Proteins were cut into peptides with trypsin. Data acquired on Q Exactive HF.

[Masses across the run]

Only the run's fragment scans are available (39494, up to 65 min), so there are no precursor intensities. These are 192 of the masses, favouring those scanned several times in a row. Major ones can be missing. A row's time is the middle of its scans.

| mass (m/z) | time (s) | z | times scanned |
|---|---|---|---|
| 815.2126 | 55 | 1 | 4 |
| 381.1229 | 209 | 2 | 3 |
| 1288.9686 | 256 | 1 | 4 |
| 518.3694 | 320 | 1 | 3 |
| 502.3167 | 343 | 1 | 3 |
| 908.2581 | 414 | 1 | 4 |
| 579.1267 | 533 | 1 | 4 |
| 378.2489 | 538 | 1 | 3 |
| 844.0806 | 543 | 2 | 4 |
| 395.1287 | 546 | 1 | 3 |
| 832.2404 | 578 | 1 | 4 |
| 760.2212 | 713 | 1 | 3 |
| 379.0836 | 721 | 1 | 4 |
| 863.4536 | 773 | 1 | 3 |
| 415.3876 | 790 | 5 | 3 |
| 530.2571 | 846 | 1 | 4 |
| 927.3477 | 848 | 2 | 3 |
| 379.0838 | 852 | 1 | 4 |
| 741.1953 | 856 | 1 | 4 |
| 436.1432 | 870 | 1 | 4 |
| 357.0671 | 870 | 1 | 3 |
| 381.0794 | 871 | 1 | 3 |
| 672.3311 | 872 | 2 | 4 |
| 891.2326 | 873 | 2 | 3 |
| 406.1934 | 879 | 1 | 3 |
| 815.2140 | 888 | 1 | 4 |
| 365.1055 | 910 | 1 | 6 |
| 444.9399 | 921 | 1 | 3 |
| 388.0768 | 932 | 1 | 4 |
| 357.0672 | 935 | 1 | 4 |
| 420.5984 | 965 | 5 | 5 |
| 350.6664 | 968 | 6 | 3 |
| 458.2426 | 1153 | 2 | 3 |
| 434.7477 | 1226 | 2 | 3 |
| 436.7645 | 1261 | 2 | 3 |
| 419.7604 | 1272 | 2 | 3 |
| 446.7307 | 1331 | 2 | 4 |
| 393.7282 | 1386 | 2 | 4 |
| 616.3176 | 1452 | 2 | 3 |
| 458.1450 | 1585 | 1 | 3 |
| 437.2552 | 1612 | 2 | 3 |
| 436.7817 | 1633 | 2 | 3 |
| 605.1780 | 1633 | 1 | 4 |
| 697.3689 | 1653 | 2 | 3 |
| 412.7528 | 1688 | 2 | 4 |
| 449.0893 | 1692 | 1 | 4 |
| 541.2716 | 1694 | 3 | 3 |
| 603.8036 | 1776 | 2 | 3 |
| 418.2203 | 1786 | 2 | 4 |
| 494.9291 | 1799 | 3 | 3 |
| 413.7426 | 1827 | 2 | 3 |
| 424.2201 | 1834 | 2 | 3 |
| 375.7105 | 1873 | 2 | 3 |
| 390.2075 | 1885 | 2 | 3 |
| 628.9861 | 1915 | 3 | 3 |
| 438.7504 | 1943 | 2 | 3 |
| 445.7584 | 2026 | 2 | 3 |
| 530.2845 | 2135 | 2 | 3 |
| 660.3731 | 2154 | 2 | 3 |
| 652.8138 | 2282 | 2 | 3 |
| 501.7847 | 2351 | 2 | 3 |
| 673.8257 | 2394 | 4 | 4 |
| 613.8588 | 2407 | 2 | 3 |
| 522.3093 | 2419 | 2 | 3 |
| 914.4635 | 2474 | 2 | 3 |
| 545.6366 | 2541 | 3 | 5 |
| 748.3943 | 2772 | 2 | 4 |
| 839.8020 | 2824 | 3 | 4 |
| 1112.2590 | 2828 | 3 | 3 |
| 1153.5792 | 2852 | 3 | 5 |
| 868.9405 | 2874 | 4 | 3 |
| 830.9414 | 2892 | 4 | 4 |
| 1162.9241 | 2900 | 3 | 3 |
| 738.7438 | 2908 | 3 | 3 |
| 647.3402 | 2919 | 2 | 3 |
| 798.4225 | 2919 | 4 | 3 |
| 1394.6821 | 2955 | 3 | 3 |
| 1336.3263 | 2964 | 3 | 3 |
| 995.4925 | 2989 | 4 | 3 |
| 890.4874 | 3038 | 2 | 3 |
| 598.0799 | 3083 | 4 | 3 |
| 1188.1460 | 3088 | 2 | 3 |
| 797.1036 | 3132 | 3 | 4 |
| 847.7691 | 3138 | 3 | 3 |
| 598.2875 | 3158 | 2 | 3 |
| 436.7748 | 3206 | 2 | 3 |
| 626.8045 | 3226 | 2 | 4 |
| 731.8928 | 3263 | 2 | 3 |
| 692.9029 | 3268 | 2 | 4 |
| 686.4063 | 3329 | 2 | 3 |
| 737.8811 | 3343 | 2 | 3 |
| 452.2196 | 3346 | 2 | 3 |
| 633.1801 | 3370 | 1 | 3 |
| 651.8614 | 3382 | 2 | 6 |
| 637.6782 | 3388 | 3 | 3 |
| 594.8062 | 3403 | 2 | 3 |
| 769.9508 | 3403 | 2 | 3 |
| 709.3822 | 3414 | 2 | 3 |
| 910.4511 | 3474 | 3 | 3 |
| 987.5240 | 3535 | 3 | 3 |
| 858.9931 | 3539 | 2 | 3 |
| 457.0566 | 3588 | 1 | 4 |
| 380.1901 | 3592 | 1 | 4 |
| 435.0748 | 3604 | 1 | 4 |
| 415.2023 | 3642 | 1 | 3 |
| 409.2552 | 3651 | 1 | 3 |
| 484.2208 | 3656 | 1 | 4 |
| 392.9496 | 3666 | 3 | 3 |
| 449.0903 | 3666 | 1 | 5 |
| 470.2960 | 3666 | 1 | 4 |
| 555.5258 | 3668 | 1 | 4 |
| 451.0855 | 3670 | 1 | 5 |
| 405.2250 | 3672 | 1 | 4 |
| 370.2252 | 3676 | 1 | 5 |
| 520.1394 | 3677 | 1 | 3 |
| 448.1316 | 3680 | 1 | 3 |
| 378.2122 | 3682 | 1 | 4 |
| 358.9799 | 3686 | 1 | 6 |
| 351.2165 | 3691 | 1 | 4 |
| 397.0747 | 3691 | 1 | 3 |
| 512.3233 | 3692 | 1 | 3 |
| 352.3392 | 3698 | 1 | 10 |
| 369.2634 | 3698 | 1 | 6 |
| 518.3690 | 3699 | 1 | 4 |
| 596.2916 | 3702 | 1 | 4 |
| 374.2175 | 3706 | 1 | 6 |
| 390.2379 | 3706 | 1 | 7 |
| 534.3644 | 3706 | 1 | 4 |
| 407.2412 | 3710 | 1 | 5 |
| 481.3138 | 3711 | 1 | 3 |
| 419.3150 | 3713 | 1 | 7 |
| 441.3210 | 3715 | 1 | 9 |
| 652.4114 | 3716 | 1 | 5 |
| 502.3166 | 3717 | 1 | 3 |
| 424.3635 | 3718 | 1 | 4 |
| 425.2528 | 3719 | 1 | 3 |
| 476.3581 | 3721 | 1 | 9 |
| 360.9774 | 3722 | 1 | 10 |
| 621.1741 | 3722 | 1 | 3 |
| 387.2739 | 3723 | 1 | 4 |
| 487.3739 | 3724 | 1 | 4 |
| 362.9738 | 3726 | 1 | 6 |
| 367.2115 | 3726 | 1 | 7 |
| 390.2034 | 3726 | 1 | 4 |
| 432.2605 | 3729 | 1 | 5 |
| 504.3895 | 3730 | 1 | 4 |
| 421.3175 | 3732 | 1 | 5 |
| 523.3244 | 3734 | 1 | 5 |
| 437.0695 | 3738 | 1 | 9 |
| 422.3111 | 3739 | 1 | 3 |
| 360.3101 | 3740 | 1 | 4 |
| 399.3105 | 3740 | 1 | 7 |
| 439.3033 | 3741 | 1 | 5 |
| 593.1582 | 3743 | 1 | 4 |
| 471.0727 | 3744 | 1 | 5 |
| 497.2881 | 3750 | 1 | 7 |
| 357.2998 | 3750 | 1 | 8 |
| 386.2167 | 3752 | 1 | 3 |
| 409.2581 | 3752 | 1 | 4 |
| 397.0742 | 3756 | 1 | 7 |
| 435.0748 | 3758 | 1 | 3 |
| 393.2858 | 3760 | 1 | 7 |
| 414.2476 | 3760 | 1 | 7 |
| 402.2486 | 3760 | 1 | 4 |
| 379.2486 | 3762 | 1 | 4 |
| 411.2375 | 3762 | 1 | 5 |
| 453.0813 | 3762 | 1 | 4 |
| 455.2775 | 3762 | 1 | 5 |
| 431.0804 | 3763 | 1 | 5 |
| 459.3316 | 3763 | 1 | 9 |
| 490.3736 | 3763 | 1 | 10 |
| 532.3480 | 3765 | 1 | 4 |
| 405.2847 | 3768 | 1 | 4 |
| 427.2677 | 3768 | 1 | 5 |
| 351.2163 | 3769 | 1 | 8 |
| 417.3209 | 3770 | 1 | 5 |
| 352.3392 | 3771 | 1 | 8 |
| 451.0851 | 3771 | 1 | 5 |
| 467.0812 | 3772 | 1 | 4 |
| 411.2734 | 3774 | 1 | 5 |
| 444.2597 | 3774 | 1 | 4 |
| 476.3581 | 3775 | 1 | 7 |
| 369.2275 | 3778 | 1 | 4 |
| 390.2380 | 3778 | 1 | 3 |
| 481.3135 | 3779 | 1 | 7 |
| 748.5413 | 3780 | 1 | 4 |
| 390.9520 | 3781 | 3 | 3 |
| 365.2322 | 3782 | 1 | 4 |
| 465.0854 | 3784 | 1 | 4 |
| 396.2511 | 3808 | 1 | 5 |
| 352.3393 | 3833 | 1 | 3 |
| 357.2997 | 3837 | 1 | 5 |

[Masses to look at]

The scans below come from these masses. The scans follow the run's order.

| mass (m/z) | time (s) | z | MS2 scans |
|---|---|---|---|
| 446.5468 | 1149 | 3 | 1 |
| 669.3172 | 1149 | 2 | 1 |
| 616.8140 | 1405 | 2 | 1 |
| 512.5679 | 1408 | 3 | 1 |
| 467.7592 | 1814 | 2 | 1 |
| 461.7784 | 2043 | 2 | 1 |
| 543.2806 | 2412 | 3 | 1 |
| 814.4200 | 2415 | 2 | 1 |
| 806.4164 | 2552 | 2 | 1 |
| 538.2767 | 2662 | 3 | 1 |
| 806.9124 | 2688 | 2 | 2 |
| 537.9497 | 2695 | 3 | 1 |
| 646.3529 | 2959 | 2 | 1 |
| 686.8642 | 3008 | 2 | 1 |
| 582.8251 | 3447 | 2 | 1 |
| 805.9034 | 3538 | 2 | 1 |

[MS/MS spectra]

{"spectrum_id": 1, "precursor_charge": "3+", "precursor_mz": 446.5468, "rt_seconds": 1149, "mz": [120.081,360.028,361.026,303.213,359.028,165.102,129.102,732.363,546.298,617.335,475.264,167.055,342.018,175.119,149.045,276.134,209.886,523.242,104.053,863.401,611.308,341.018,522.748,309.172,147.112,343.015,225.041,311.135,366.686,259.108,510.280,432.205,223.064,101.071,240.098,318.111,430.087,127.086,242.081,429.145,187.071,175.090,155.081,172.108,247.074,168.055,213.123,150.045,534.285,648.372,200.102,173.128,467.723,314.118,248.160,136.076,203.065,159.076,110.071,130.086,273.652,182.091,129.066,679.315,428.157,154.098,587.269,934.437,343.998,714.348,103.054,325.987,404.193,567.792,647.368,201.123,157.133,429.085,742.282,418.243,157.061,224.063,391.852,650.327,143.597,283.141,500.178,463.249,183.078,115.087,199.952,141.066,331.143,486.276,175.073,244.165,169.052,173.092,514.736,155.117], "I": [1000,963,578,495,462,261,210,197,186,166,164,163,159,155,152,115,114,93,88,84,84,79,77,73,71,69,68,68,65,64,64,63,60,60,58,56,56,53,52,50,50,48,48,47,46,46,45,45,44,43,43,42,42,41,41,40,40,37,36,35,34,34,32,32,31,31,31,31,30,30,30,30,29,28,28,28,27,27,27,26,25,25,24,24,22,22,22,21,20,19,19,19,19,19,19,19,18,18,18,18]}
Explained peaks:
| m/z | ion |
|---|---|
| 175.119 | y1 |
| 303.213 | y2 |
| 418.243 | y3 |
| 475.264 | y4 |
| 546.298 | y5 |
| 273.652 | y5++ |
| 617.335 | y6 |
| 309.172 | y6++ |
| 732.363 | y7 |
| 366.686 | y7++ |
| 863.401 | y8 |
| 432.205 | y8++ |
| 934.437 | y9 |
| 467.723 | y9++ |
| 276.134 | b2 |
| 404.193 | b3 |
| 143.597 | y2-NH3++ |
| 714.348 | y7-H2O |
| 522.748 | y10-H2O++ |
| 523.242 | y10-NH3++ |
| 587.269 | y11-NH3++ |
| 259.108 | b2-NH3 |
| 200.102 | internal AAG |
| 318.111 | internal AMD |
| 331.143 | internal QAM |
| 101.071 | Imm-Q |
| 104.053 | Imm-M |
| 120.081 | Imm-F |
Top hit: FQQAMDAAGDKR
Estimated confidence: 99%

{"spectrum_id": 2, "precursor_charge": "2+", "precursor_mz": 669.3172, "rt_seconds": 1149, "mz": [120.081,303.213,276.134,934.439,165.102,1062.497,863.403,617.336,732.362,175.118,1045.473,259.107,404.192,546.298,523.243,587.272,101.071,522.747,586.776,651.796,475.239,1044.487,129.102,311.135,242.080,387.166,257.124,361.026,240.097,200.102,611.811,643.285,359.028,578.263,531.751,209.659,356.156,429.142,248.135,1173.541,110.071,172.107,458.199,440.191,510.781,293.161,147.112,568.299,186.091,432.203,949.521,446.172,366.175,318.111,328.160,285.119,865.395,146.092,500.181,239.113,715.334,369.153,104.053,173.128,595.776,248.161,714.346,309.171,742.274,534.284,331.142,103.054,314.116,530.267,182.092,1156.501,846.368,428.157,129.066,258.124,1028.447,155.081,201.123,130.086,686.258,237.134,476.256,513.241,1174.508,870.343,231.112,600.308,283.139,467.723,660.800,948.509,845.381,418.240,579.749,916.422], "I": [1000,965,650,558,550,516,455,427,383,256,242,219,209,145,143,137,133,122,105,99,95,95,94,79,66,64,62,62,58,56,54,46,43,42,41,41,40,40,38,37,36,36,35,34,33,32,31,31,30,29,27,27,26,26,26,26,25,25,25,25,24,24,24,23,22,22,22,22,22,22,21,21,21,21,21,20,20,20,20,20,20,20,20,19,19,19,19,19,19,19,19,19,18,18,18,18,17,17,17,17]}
Same neutral mass as scan 1, in a different charge state and at about the same time. Shared peaks include that scan's y5, y6, y6++, y7, y8, y8++, y9 and y9++.
Explained peaks:
| m/z | ion |
|---|---|
| 175.118 | y1 |
| 303.213 | y2 |
| 418.240 | y3 |
| 546.298 | y5 |
| 617.336 | y6 |
| 309.171 | y6++ |
| 732.362 | y7 |
| 863.403 | y8 |
| 432.203 | y8++ |
| 934.439 | y9 |
| 467.723 | y9++ |
| 1062.497 | y10 |
| 531.751 | y10++ |
| 595.776 | y11++ |
| 276.134 | b2 |
| 404.192 | b3 |
| 600.308 | y6-NH3 |
| 714.346 | y7-H2O |
| 715.334 | y7-NH3 |
| 846.368 | y8-NH3 |
| 916.422 | y9-H2O |
| 1044.487 | y10-H2O |
| 1045.473 | y10-NH3 |
| 522.747 | y10-H2O++ |
| 523.243 | y10-NH3++ |
| 586.776 | y11-H2O++ |
| 587.272 | y11-NH3++ |
| 258.124 | b2-H2O |
| 259.107 | b2-NH3 |
| 387.166 | b3-NH3 |
| 458.199 | b4-NH3 |
| 660.800 | precursor-NH3++ |
| 129.066 | internal AG |
| 172.107 | internal QA-CO |
| 200.102 | internal QA |
| 257.124 | internal QQ |
| 318.111 | internal AMD |
| 328.160 | internal QQA |
| 331.142 | internal QAM |
| 446.172 | internal QAMD |
| 101.071 | Imm-Q |
| 104.053 | Imm-M |
| 120.081 | Imm-F |
Top hit: FQQAMDAAGDKR
Estimated confidence: 99%

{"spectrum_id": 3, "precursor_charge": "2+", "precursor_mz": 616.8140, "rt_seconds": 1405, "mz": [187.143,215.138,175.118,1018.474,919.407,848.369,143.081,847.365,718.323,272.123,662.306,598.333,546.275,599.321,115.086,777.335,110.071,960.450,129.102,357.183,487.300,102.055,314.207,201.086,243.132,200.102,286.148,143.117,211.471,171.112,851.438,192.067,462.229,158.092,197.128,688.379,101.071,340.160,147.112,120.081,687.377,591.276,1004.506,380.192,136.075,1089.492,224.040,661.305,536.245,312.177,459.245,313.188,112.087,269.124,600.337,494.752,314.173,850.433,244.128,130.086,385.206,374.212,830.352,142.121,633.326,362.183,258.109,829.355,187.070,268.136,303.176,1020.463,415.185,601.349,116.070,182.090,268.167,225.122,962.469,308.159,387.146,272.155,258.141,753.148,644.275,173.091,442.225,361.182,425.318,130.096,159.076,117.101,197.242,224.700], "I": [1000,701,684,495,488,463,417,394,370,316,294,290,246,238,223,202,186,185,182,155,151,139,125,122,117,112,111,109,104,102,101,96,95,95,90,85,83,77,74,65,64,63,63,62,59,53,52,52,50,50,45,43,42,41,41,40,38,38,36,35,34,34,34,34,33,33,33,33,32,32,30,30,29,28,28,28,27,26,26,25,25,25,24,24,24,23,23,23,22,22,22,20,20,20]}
Explained peaks:
| m/z | ion |
|---|---|
| 175.118 | y1 |
| 361.182 | y3 |
| 462.229 | y4 |
| 591.276 | y5 |
| 662.306 | y6 |
| 777.335 | y7 |
| 848.369 | y8 |
| 919.407 | y9 |
| 1018.474 | y10 |
| 215.138 | b2 |
| 314.207 | b3 |
| 158.092 | y1-NH3 |
| 830.352 | y8-H2O |
| 197.128 | b2-H2O |
| 187.143 | a2 |
| 115.086 | internal AA-CO |
| 143.081 | internal AA |
| 143.117 | internal VA-CO |
| 159.076 | internal AD-CO |
| 171.112 | internal VA |
| 173.091 | internal TA |
| 187.070 | internal AD |
| 201.086 | internal AE |
| 258.109 | internal AAD |
| 102.055 | Imm-E |
| 112.087 | Imm-R-NH3 |
Top hit: TIVAADAETADR
Estimated confidence: 90%

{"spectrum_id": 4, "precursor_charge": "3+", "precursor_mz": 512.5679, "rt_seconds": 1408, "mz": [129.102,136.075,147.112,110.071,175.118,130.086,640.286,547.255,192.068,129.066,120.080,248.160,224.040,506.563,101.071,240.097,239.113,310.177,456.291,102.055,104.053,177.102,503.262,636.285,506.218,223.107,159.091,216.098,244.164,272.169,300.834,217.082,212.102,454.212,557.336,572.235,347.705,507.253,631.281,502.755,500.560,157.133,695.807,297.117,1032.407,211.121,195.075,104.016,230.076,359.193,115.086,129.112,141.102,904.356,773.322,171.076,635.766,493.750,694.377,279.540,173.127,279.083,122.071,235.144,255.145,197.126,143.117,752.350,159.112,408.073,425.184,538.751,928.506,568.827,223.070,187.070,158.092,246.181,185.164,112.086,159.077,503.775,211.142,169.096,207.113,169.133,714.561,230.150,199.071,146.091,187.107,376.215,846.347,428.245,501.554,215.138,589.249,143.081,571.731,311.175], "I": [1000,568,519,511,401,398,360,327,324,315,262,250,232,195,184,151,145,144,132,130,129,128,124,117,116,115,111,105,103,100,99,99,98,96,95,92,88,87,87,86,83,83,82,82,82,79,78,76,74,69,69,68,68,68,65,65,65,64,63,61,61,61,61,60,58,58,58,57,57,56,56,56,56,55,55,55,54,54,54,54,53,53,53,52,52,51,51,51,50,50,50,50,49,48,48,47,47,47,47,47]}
Explained peaks:
| m/z | ion |
|---|---|
| 147.112 | y1 |
| 248.160 | y2 |
| 376.215 | y3 |
| 507.253 | y4 |
| 454.212 | y7++ |
| 547.255 | y8++ |
| 640.286 | y10++ |
| 129.102 | y1-H2O |
| 130.086 | y1-NH3 |
| 230.150 | y2-H2O |
| 359.193 | y3-NH3 |
| 538.751 | y8-NH3++ |
| 631.281 | y10-H2O++ |
| 695.807 | y11-NH3++ |
| 239.113 | b2-H2O |
| 240.097 | b2-NH3 |
| 297.117 | b3-NH3 |
| 425.184 | b4-H2O |
| 506.218 | b8-H2O++ |
| 571.731 | b9-H2O++ |
| 572.235 | b9-NH3++ |
| 635.766 | b10-H2O++ |
| 101.071 | a1 |
| 506.563 | precursor-H2O+++ |
| 102.055 | Imm-E |
| 104.053 | Imm-M |
| 112.086 | Imm-R-NH3 |
| 129.112 | Imm-R |
| 159.091 | Imm-W |
Top hit: QQGEWRDEMQTK
Estimated confidence: 99%

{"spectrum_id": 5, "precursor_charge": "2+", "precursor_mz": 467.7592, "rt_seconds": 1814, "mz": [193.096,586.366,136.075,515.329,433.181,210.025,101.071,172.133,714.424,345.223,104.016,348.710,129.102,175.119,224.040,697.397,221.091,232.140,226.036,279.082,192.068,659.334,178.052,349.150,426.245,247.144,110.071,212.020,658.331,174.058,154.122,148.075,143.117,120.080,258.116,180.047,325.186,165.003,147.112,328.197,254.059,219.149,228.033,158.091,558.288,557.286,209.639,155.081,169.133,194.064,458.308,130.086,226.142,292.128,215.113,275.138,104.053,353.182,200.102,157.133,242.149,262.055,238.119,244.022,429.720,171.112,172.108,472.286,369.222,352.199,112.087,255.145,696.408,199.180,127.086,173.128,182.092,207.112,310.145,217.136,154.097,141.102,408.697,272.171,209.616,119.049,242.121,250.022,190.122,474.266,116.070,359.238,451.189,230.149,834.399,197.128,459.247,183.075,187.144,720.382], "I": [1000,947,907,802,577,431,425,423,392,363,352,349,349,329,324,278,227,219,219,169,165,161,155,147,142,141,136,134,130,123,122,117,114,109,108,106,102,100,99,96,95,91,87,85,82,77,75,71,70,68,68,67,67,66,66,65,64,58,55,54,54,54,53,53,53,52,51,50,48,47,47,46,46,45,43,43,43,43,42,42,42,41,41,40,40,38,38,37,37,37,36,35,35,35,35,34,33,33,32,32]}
Explained peaks:
| m/z | ion |
|---|---|
| 175.119 | y1 |
| 232.140 | y2 |
| 345.223 | y3 |
| 458.308 | y4 |
| 515.329 | y5 |
| 586.366 | y6 |
| 714.424 | y7 |
| 221.091 | b2 |
| 349.150 | b3 |
| 158.091 | y1-NH3 |
| 215.113 | y2-NH3 |
| 328.197 | y3-NH3 |
| 697.397 | y7-NH3 |
| 193.096 | a2 |
| 459.247 | precursor-NH3++ |
| 143.117 | internal GI-CO |
| 171.112 | internal GI |
| 172.108 | internal QA-CO |
| 200.102 | internal QA |
| 242.149 | internal AGI |
| 292.128 | internal YQ |
| 101.071 | Imm-Q |
| 112.087 | Imm-R-NH3 |
| 136.075 | Imm-Y |
Top hit: GYQAGILGR
Estimated confidence: 99%

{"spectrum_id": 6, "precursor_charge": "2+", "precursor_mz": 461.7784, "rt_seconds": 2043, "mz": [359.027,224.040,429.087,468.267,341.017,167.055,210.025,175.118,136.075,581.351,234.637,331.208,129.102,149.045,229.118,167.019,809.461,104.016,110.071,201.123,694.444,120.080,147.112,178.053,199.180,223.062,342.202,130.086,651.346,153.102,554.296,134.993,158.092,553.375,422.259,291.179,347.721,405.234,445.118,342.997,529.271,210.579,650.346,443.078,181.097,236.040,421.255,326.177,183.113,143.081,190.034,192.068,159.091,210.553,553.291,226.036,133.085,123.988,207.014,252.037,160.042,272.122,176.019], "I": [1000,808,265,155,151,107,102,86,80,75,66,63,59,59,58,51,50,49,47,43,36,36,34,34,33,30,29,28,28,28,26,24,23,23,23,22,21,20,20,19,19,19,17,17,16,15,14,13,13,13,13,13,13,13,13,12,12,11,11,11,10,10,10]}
Explained peaks:
| m/z | ion |
|---|---|
| 175.118 | y1 |
| 331.208 | y3 |
| 468.267 | y4 |
| 234.637 | y4++ |
| 581.351 | y5 |
| 291.179 | y5++ |
| 347.721 | y6++ |
| 809.461 | y7 |
| 405.234 | y7++ |
| 229.118 | b2 |
| 342.202 | b3 |
| 158.092 | y1-NH3 |
| 201.123 | a2 |
| 110.071 | Imm-H |
Top hit: LDLLHGVR
Estimated confidence: 99%

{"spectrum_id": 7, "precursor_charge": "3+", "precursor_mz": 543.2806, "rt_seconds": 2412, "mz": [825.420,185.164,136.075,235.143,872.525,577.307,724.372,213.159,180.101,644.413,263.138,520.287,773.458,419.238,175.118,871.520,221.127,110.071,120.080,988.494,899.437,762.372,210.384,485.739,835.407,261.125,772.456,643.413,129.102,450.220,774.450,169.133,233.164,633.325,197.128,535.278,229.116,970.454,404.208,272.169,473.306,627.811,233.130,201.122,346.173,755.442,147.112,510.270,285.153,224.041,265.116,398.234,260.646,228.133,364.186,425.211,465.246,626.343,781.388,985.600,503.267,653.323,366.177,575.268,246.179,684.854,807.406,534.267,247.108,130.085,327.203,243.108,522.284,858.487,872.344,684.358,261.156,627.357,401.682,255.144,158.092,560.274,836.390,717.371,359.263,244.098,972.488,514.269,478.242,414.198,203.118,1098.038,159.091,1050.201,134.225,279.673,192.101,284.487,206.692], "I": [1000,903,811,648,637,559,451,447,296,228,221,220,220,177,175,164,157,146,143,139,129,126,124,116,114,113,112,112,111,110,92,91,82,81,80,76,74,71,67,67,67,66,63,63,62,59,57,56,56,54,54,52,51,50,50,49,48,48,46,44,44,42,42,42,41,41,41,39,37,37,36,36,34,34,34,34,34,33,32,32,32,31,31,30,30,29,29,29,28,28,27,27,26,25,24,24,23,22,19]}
Explained peaks:
| m/z | ion |
|---|---|
| 175.118 | y1 |
| 272.169 | y2 |
| 419.238 | y3 |
| 534.267 | y4 |
| 633.325 | y5 |
| 762.372 | y6 |
| 899.437 | y7 |
| 450.220 | y7++ |
| 535.278 | y9++ |
| 627.811 | y11++ |
| 684.358 | y12++ |
| 261.125 | b2 |
| 158.092 | y1-NH3 |
| 255.144 | y2-NH3 |
| 197.128 | b2-CH4SO |
| 425.211 | b8-NH3++ |
| 233.130 | a2 |
| 110.071 | Imm-H |
| 120.080 | Imm-F |
| 684.854 | y12++ iso1 |
Top hit: LM(+15.99)LANGLHEVDFPR
Estimated confidence: 90%

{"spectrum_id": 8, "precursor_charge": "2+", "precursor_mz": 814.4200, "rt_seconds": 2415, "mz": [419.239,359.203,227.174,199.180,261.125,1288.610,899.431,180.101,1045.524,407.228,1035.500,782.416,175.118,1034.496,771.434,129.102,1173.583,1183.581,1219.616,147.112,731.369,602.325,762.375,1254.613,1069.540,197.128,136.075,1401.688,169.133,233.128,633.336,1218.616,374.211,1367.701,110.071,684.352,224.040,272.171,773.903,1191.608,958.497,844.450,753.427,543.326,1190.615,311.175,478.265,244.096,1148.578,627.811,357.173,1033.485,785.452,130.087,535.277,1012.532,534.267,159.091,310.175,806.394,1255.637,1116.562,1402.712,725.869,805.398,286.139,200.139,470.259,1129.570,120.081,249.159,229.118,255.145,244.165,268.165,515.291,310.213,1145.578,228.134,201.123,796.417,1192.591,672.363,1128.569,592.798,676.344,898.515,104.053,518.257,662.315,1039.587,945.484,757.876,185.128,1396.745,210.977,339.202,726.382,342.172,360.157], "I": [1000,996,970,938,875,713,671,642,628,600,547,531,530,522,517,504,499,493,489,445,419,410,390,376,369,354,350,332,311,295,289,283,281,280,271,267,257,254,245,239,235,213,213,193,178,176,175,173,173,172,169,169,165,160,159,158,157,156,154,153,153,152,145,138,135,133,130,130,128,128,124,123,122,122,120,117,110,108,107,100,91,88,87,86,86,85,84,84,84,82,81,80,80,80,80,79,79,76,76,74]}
The same neutral mass as scan 7, in a different charge state and at about the same time. The peaks in common include that scan's y3, y4, y5, y6, y7, y9++, y11++ and y12++.
Explained peaks:
| m/z | ion |
|---|---|
| 175.118 | y1 |
| 272.171 | y2 |
| 419.239 | y3 |
| 534.267 | y4 |
| 633.336 | y5 |
| 762.375 | y6 |
| 899.431 | y7 |
| 1012.532 | y8 |
| 1069.540 | y9 |
| 535.277 | y9++ |
| 1183.581 | y10 |
| 1254.613 | y11 |
| 627.811 | y11++ |
| 1367.701 | y12 |
| 684.352 | y12++ |
| 757.876 | y13++ |
| 261.125 | b2 |
| 374.211 | b3 |
| 255.145 | y2-NH3 |
| 725.869 | y13-CH4SO++ |
| 197.128 | b2-CH4SO |
| 310.213 | b3-CH4SO |
| 233.128 | a2 |
| 782.416 | precursor-CH4SO++ |
| 805.398 | precursor-H2O++ |
| 360.157 | internal DFP |
| 104.053 | Imm-M |
| 110.071 | Imm-H |
| 120.081 | Imm-F |
Top hit: LM(+15.99)LANGLHEVDFPR
Estimated confidence: 99%

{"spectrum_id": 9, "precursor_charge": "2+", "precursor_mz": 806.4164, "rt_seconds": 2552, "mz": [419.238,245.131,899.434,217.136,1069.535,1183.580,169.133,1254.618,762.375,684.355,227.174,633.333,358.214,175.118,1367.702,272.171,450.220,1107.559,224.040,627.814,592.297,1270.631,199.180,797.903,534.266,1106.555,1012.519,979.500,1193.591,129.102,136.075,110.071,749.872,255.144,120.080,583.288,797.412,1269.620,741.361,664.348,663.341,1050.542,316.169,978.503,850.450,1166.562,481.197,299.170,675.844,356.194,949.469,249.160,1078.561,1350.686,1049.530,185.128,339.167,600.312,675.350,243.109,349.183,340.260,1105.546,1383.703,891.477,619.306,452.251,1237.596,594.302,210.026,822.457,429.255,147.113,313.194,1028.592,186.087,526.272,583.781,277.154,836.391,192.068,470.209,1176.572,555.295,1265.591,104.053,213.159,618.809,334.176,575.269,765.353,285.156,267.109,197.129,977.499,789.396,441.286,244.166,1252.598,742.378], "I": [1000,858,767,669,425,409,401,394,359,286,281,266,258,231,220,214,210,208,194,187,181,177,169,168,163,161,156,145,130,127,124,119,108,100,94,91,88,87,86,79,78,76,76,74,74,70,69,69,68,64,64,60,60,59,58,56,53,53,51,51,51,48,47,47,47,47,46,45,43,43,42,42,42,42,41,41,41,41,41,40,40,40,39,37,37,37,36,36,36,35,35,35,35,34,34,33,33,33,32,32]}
Against scan 7, the neutral mass is about 16.00 Da lighter. Shared peaks include scan 7's y3, y4, y5, y6, y7, y7++, y11++ and y12++. Shifted by that mass: scan 7's b2 to 245.131.
Explained peaks:
| m/z | ion |
|---|---|
| 175.118 | y1 |
| 272.171 | y2 |
| 419.238 | y3 |
| 534.266 | y4 |
| 633.333 | y5 |
| 762.375 | y6 |
| 899.434 | y7 |
| 450.220 | y7++ |
| 1012.519 | y8 |
| 1069.535 | y9 |
| 1183.580 | y10 |
| 592.297 | y10++ |
| 1254.618 | y11 |
| 627.814 | y11++ |
| 1367.702 | y12 |
| 684.355 | y12++ |
| 749.872 | y13++ |
| 245.131 | b2 |
| 358.214 | b3 |
| 429.255 | b4 |
| 600.312 | b6 |
| 850.450 | b8 |
| 979.500 | b9 |
| 1078.561 | b10 |
| 1193.591 | b11 |
| 255.144 | y2-NH3 |
| 1166.562 | y10-NH3 |
| 583.781 | y10-NH3++ |
| 1237.596 | y11-NH3 |
| 618.809 | y11-H2O++ |
| 1350.686 | y12-NH3 |
| 675.350 | y12-H2O++ |
| 675.844 | y12-NH3++ |
| 741.361 | y13-NH3++ |
| 526.272 | b5-NH3 |
| 583.288 | b6-NH3 |
| 1176.572 | b11-NH3 |
| 217.136 | a2 |
| 822.457 | a8 |
| 797.412 | precursor-H2O++ |
| 797.903 | precursor-NH3++ |
| 185.128 | internal LA |
| 186.087 | internal AN |
| 243.109 | internal ANG |
| 267.109 | internal HE |
| 285.156 | internal NGL |
| 299.170 | internal LAN |
| 316.169 | internal MLA |
| 356.194 | internal LANG |
| 104.053 | Imm-M |
| 110.071 | Imm-H |
| 120.080 | Imm-F |
| 619.306 | y11-H2O++ iso1 |
Top hit: LMLANGLHEVDFPR
Estimated confidence: 99%

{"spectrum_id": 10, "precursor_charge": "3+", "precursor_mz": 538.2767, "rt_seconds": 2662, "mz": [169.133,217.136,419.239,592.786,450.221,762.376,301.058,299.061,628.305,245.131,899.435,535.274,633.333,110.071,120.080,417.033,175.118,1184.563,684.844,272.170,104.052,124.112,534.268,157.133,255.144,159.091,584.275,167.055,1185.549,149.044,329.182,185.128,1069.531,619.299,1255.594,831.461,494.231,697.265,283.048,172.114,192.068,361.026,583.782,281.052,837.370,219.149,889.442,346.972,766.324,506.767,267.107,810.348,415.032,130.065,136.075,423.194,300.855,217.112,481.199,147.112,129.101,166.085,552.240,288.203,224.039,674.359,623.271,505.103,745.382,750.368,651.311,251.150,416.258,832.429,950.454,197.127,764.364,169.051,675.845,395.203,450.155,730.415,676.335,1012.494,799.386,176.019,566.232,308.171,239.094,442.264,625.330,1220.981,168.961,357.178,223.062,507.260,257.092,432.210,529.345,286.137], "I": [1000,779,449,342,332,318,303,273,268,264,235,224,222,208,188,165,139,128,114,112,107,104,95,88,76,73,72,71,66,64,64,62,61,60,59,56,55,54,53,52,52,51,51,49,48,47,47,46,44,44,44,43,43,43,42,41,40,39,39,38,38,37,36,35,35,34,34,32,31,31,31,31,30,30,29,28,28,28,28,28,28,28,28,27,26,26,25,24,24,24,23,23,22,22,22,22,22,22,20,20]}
Against scan 9, the neutral mass is about 0.99 Da heavier. Shared peaks include that scan's y2, y3, y4, y5, y6, y7, y7++ and y9. Shifted by that mass, divided by the ion's charge: scan 9's y10 to 1184.563, y10++ to 592.786, y11 to 1255.594, y11++ to 628.305, y12++ to 684.844.
Explained peaks:
| m/z | ion |
|---|---|
| 175.118 | y1 |
| 272.170 | y2 |
| 419.239 | y3 |
| 534.268 | y4 |
| 633.333 | y5 |
| 762.376 | y6 |
| 899.435 | y7 |
| 450.221 | y7++ |
| 506.767 | y8++ |
| 1069.531 | y9 |
| 535.274 | y9++ |
| 1184.563 | y10 |
| 592.786 | y10++ |
| 1255.594 | y11 |
| 628.305 | y11++ |
| 684.844 | y12++ |
| 750.368 | y13++ |
| 245.131 | b2 |
| 255.144 | y2-NH3 |
| 583.782 | y10-H2O++ |
| 619.299 | y11-H2O++ |
| 675.845 | y12-H2O++ |
| 676.335 | y12-NH3++ |
| 584.275 | b6-NH3 |
| 217.136 | a2 |
| 157.133 | internal LA-CO |
| 185.128 | internal LA |
| 251.150 | internal LH |
| 267.107 | internal HE |
| 286.137 | internal N(+0.98)GL |
| 308.171 | internal GLH |
| 357.178 | internal LAN(+0.98)G |
| 423.194 | internal N(+0.98)GLH |
| 481.199 | internal HEVD |
| 104.052 | Imm-M |
| 110.071 | Imm-H |
| 120.080 | Imm-F |
Top hit: LMLAN(+0.98)GLHEVDFPR
Estimated confidence: 99%

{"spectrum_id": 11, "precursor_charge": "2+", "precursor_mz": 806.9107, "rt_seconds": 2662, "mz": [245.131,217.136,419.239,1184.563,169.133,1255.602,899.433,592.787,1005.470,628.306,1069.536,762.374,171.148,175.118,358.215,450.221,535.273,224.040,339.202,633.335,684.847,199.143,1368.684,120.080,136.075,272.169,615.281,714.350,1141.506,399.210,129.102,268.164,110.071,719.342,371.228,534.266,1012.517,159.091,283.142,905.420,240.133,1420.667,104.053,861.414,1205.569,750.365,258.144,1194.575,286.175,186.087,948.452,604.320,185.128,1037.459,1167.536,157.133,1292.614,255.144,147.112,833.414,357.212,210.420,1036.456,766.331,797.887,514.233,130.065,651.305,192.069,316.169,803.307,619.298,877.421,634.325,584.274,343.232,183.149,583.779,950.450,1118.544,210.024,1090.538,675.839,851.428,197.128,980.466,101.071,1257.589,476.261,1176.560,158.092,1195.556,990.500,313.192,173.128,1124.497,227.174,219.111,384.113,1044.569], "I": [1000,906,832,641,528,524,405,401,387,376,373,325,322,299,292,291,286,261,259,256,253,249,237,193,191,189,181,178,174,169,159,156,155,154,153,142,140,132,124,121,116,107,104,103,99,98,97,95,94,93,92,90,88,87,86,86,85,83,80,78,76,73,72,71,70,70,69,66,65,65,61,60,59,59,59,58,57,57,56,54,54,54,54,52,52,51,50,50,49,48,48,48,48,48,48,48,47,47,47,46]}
The same neutral mass as scan 10, at another charge and at about the same time. Recurring here: that scan's y9, y9++, y10, y10++, y11, y11++, y12++ and y13++.
Explained peaks:
| m/z | ion |
|---|---|
| 175.118 | y1 |
| 272.169 | y2 |
| 419.239 | y3 |
| 534.266 | y4 |
| 633.335 | y5 |
| 762.374 | y6 |
| 899.433 | y7 |
| 450.221 | y7++ |
| 1012.517 | y8 |
| 1069.536 | y9 |
| 535.273 | y9++ |
| 1184.563 | y10 |
| 592.787 | y10++ |
| 1255.602 | y11 |
| 628.306 | y11++ |
| 1368.684 | y12 |
| 684.847 | y12++ |
| 750.365 | y13++ |
| 245.131 | b2 |
| 358.215 | b3 |
| 1194.575 | b11 |
| 158.092 | y1-NH3 |
| 255.144 | y2-NH3 |
| 1167.536 | y10-NH3 |
| 583.779 | y10-H2O++ |
| 619.298 | y11-H2O++ |
| 675.839 | y12-H2O++ |
| 584.274 | b6-NH3 |
| 1176.560 | b11-H2O |
| 217.136 | a2 |
| 157.133 | internal LA-CO |
| 185.128 | internal LA |
| 316.169 | internal MLA |
| 104.053 | Imm-M |
| 110.071 | Imm-H |
| 120.080 | Imm-F |
Top hit: LMLAN(+0.98)GLHEVDFPR
Estimated confidence: 99%

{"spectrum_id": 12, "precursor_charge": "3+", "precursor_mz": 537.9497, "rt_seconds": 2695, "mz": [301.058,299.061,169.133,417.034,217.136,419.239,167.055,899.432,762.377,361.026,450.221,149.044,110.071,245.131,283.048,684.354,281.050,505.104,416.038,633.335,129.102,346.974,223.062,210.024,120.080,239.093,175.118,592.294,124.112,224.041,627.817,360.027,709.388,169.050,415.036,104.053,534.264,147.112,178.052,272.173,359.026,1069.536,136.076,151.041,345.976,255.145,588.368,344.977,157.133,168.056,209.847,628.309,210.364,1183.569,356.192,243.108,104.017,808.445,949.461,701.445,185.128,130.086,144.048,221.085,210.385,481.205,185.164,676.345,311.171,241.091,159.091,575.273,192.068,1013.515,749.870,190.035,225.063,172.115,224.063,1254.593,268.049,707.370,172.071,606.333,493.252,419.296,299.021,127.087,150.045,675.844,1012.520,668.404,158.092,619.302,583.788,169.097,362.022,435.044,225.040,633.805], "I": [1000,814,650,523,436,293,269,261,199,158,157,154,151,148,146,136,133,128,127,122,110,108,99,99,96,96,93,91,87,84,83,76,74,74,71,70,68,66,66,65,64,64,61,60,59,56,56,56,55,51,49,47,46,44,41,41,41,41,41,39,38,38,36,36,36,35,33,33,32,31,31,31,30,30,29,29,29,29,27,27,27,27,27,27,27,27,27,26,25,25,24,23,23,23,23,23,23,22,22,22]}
Same neutral mass as scan 9, at another charge, but 2 min later. Shared peaks include that scan's y7++, y8, y9, y10, y10++, y11++, y12++ and y13++.
Explained peaks:
| m/z | ion |
|---|---|
| 175.118 | y1 |
| 272.173 | y2 |
| 419.239 | y3 |
| 534.264 | y4 |
| 633.335 | y5 |
| 762.377 | y6 |
| 899.432 | y7 |
| 450.221 | y7++ |
| 1012.520 | y8 |
| 1069.536 | y9 |
| 1183.569 | y10 |
| 592.294 | y10++ |
| 627.817 | y11++ |
| 684.354 | y12++ |
| 749.870 | y13++ |
| 245.131 | b2 |
| 158.092 | y1-NH3 |
| 255.145 | y2-NH3 |
| 583.788 | y10-NH3++ |
| 619.302 | y11-NH3++ |
| 675.844 | y12-NH3++ |
| 217.136 | a2 |
| 243.108 | internal ANG |
| 356.192 | internal LANG |
| 481.205 | internal HEVD |
| 104.053 | Imm-M |
| 110.071 | Imm-H |
| 120.080 | Imm-F |
| 676.345 | y12-NH3++ iso1 |
Top hit: LMLANGLHEVDFPR
Estimated confidence: 99%

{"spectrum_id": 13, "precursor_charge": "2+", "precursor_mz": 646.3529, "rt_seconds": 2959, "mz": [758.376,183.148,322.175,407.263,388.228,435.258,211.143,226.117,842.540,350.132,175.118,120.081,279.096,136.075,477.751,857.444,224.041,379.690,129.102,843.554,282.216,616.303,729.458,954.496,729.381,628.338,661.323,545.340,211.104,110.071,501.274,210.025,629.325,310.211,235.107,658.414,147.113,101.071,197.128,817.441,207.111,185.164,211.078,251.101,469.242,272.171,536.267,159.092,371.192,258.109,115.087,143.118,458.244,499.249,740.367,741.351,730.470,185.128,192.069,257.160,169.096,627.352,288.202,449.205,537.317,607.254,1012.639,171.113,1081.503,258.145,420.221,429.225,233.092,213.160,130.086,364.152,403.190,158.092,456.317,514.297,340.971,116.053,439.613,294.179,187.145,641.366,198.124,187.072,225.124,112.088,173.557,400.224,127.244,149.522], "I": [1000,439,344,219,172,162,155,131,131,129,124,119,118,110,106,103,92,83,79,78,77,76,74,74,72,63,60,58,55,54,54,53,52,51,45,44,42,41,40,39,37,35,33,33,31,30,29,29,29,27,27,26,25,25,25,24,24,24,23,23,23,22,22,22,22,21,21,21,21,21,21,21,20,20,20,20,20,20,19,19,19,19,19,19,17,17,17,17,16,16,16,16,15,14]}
Explained peaks:
| m/z | ion |
|---|---|
| 175.118 | y1 |
| 272.171 | y2 |
| 400.224 | y3 |
| 501.274 | y4 |
| 616.303 | y5 |
| 729.381 | y6 |
| 857.444 | y7 |
| 429.225 | y7++ |
| 954.496 | y8 |
| 477.751 | y8++ |
| 225.124 | b2 |
| 435.258 | b4 |
| 158.092 | y1-NH3 |
| 420.221 | y7-H2O++ |
| 469.242 | y8-NH3++ |
| 207.111 | b2-H2O |
| 197.128 | a2 |
| 310.211 | a3 |
| 407.263 | a4 |
| 101.071 | Imm-Q |
| 112.088 | Imm-R-NH3 |
Top hit: (-17.03)-QLLPQIDTQPR
Estimated confidence: 98%

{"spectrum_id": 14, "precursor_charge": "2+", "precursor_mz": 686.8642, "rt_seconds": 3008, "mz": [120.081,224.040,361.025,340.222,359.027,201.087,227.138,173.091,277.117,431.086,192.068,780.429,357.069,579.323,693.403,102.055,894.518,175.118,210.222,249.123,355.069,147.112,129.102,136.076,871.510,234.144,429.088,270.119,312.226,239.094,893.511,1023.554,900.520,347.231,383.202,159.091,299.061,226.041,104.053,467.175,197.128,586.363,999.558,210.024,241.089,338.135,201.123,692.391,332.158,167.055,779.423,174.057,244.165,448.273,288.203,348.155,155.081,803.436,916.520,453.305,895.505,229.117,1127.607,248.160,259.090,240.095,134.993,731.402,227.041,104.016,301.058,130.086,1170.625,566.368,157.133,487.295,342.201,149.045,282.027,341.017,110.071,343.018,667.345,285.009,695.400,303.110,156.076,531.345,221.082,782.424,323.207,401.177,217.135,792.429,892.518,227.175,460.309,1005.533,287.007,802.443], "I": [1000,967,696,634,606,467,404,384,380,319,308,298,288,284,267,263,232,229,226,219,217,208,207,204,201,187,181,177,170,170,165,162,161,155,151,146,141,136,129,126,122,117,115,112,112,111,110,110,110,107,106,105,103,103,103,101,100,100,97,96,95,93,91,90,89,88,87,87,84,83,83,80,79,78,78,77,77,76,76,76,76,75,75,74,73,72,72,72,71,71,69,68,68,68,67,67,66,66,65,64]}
Explained peaks:
| m/z | ion |
|---|---|
| 175.118 | y1 |
| 288.203 | y2 |
| 487.295 | y4 |
| 586.363 | y5 |
| 871.510 | y7 |
| 999.558 | y8 |
| 303.110 | b3 |
| 104.053 | Imm-M |
| 159.091 | Imm-W |
Top hit: MNGAQWVVQALR
Estimated confidence: 65%

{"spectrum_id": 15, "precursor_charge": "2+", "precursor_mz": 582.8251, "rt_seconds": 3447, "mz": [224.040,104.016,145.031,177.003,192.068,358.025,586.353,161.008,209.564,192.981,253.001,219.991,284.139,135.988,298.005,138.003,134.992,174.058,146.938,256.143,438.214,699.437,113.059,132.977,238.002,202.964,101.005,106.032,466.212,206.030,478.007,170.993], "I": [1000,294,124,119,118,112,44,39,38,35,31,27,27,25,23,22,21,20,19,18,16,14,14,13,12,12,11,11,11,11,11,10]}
Explained peaks:
| m/z | ion |
|---|---|
| 586.353 | y6 |
| 699.437 | y7 |
| 466.212 | b4 |
| 438.214 | a4 |
Top hit: (-17.03)-QAPWLPLATGK
Estimated confidence: 60%

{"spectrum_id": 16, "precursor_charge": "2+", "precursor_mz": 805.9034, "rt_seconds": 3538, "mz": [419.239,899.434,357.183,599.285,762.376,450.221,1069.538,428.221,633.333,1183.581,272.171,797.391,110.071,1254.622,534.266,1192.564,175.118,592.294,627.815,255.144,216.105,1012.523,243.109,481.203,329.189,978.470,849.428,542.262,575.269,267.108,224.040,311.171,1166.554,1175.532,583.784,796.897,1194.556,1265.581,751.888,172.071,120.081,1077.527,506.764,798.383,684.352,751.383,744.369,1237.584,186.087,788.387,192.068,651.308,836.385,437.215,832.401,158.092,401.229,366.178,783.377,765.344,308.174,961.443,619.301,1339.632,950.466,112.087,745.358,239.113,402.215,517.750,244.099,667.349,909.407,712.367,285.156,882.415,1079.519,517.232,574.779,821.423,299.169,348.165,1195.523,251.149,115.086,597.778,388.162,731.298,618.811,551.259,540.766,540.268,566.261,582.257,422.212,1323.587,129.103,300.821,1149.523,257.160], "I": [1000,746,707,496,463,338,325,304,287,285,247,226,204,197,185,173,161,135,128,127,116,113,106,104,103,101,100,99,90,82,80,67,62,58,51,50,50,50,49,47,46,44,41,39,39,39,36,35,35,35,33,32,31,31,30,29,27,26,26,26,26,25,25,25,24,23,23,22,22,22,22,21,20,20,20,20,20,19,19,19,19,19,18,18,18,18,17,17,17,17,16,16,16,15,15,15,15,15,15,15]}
Explained peaks: nothing assigned
Top hit: no reliable match

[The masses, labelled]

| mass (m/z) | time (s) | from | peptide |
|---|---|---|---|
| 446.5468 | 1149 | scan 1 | FQQAMDAAGDKR |
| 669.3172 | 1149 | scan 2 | FQQAMDAAGDKR |
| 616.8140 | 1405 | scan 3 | TIVAADAETADR |
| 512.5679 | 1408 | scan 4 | QQGEWRDEMQTK |
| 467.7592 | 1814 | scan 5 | GYQAGILGR |
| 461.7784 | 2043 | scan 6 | LDLLHGVR |
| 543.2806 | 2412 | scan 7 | LM(+15.99)LANGLHEVDFPR |
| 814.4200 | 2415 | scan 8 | LM(+15.99)LANGLHEVDFPR |
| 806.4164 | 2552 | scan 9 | LMLANGLHEVDFPR |
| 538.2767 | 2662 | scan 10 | LMLAN(+0.98)GLHEVDFPR |
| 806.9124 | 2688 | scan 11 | LMLAN(+0.98)GLHEVDFPR |
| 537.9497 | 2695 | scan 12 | LMLANGLHEVDFPR |
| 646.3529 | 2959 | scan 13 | (-17.03)-QLLPQIDTQPR |
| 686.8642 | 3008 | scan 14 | MNGAQWVVQALR (uncertain) |
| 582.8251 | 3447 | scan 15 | (-17.03)-QAPWLPLATGK (uncertain) |
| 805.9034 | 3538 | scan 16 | unlabelled |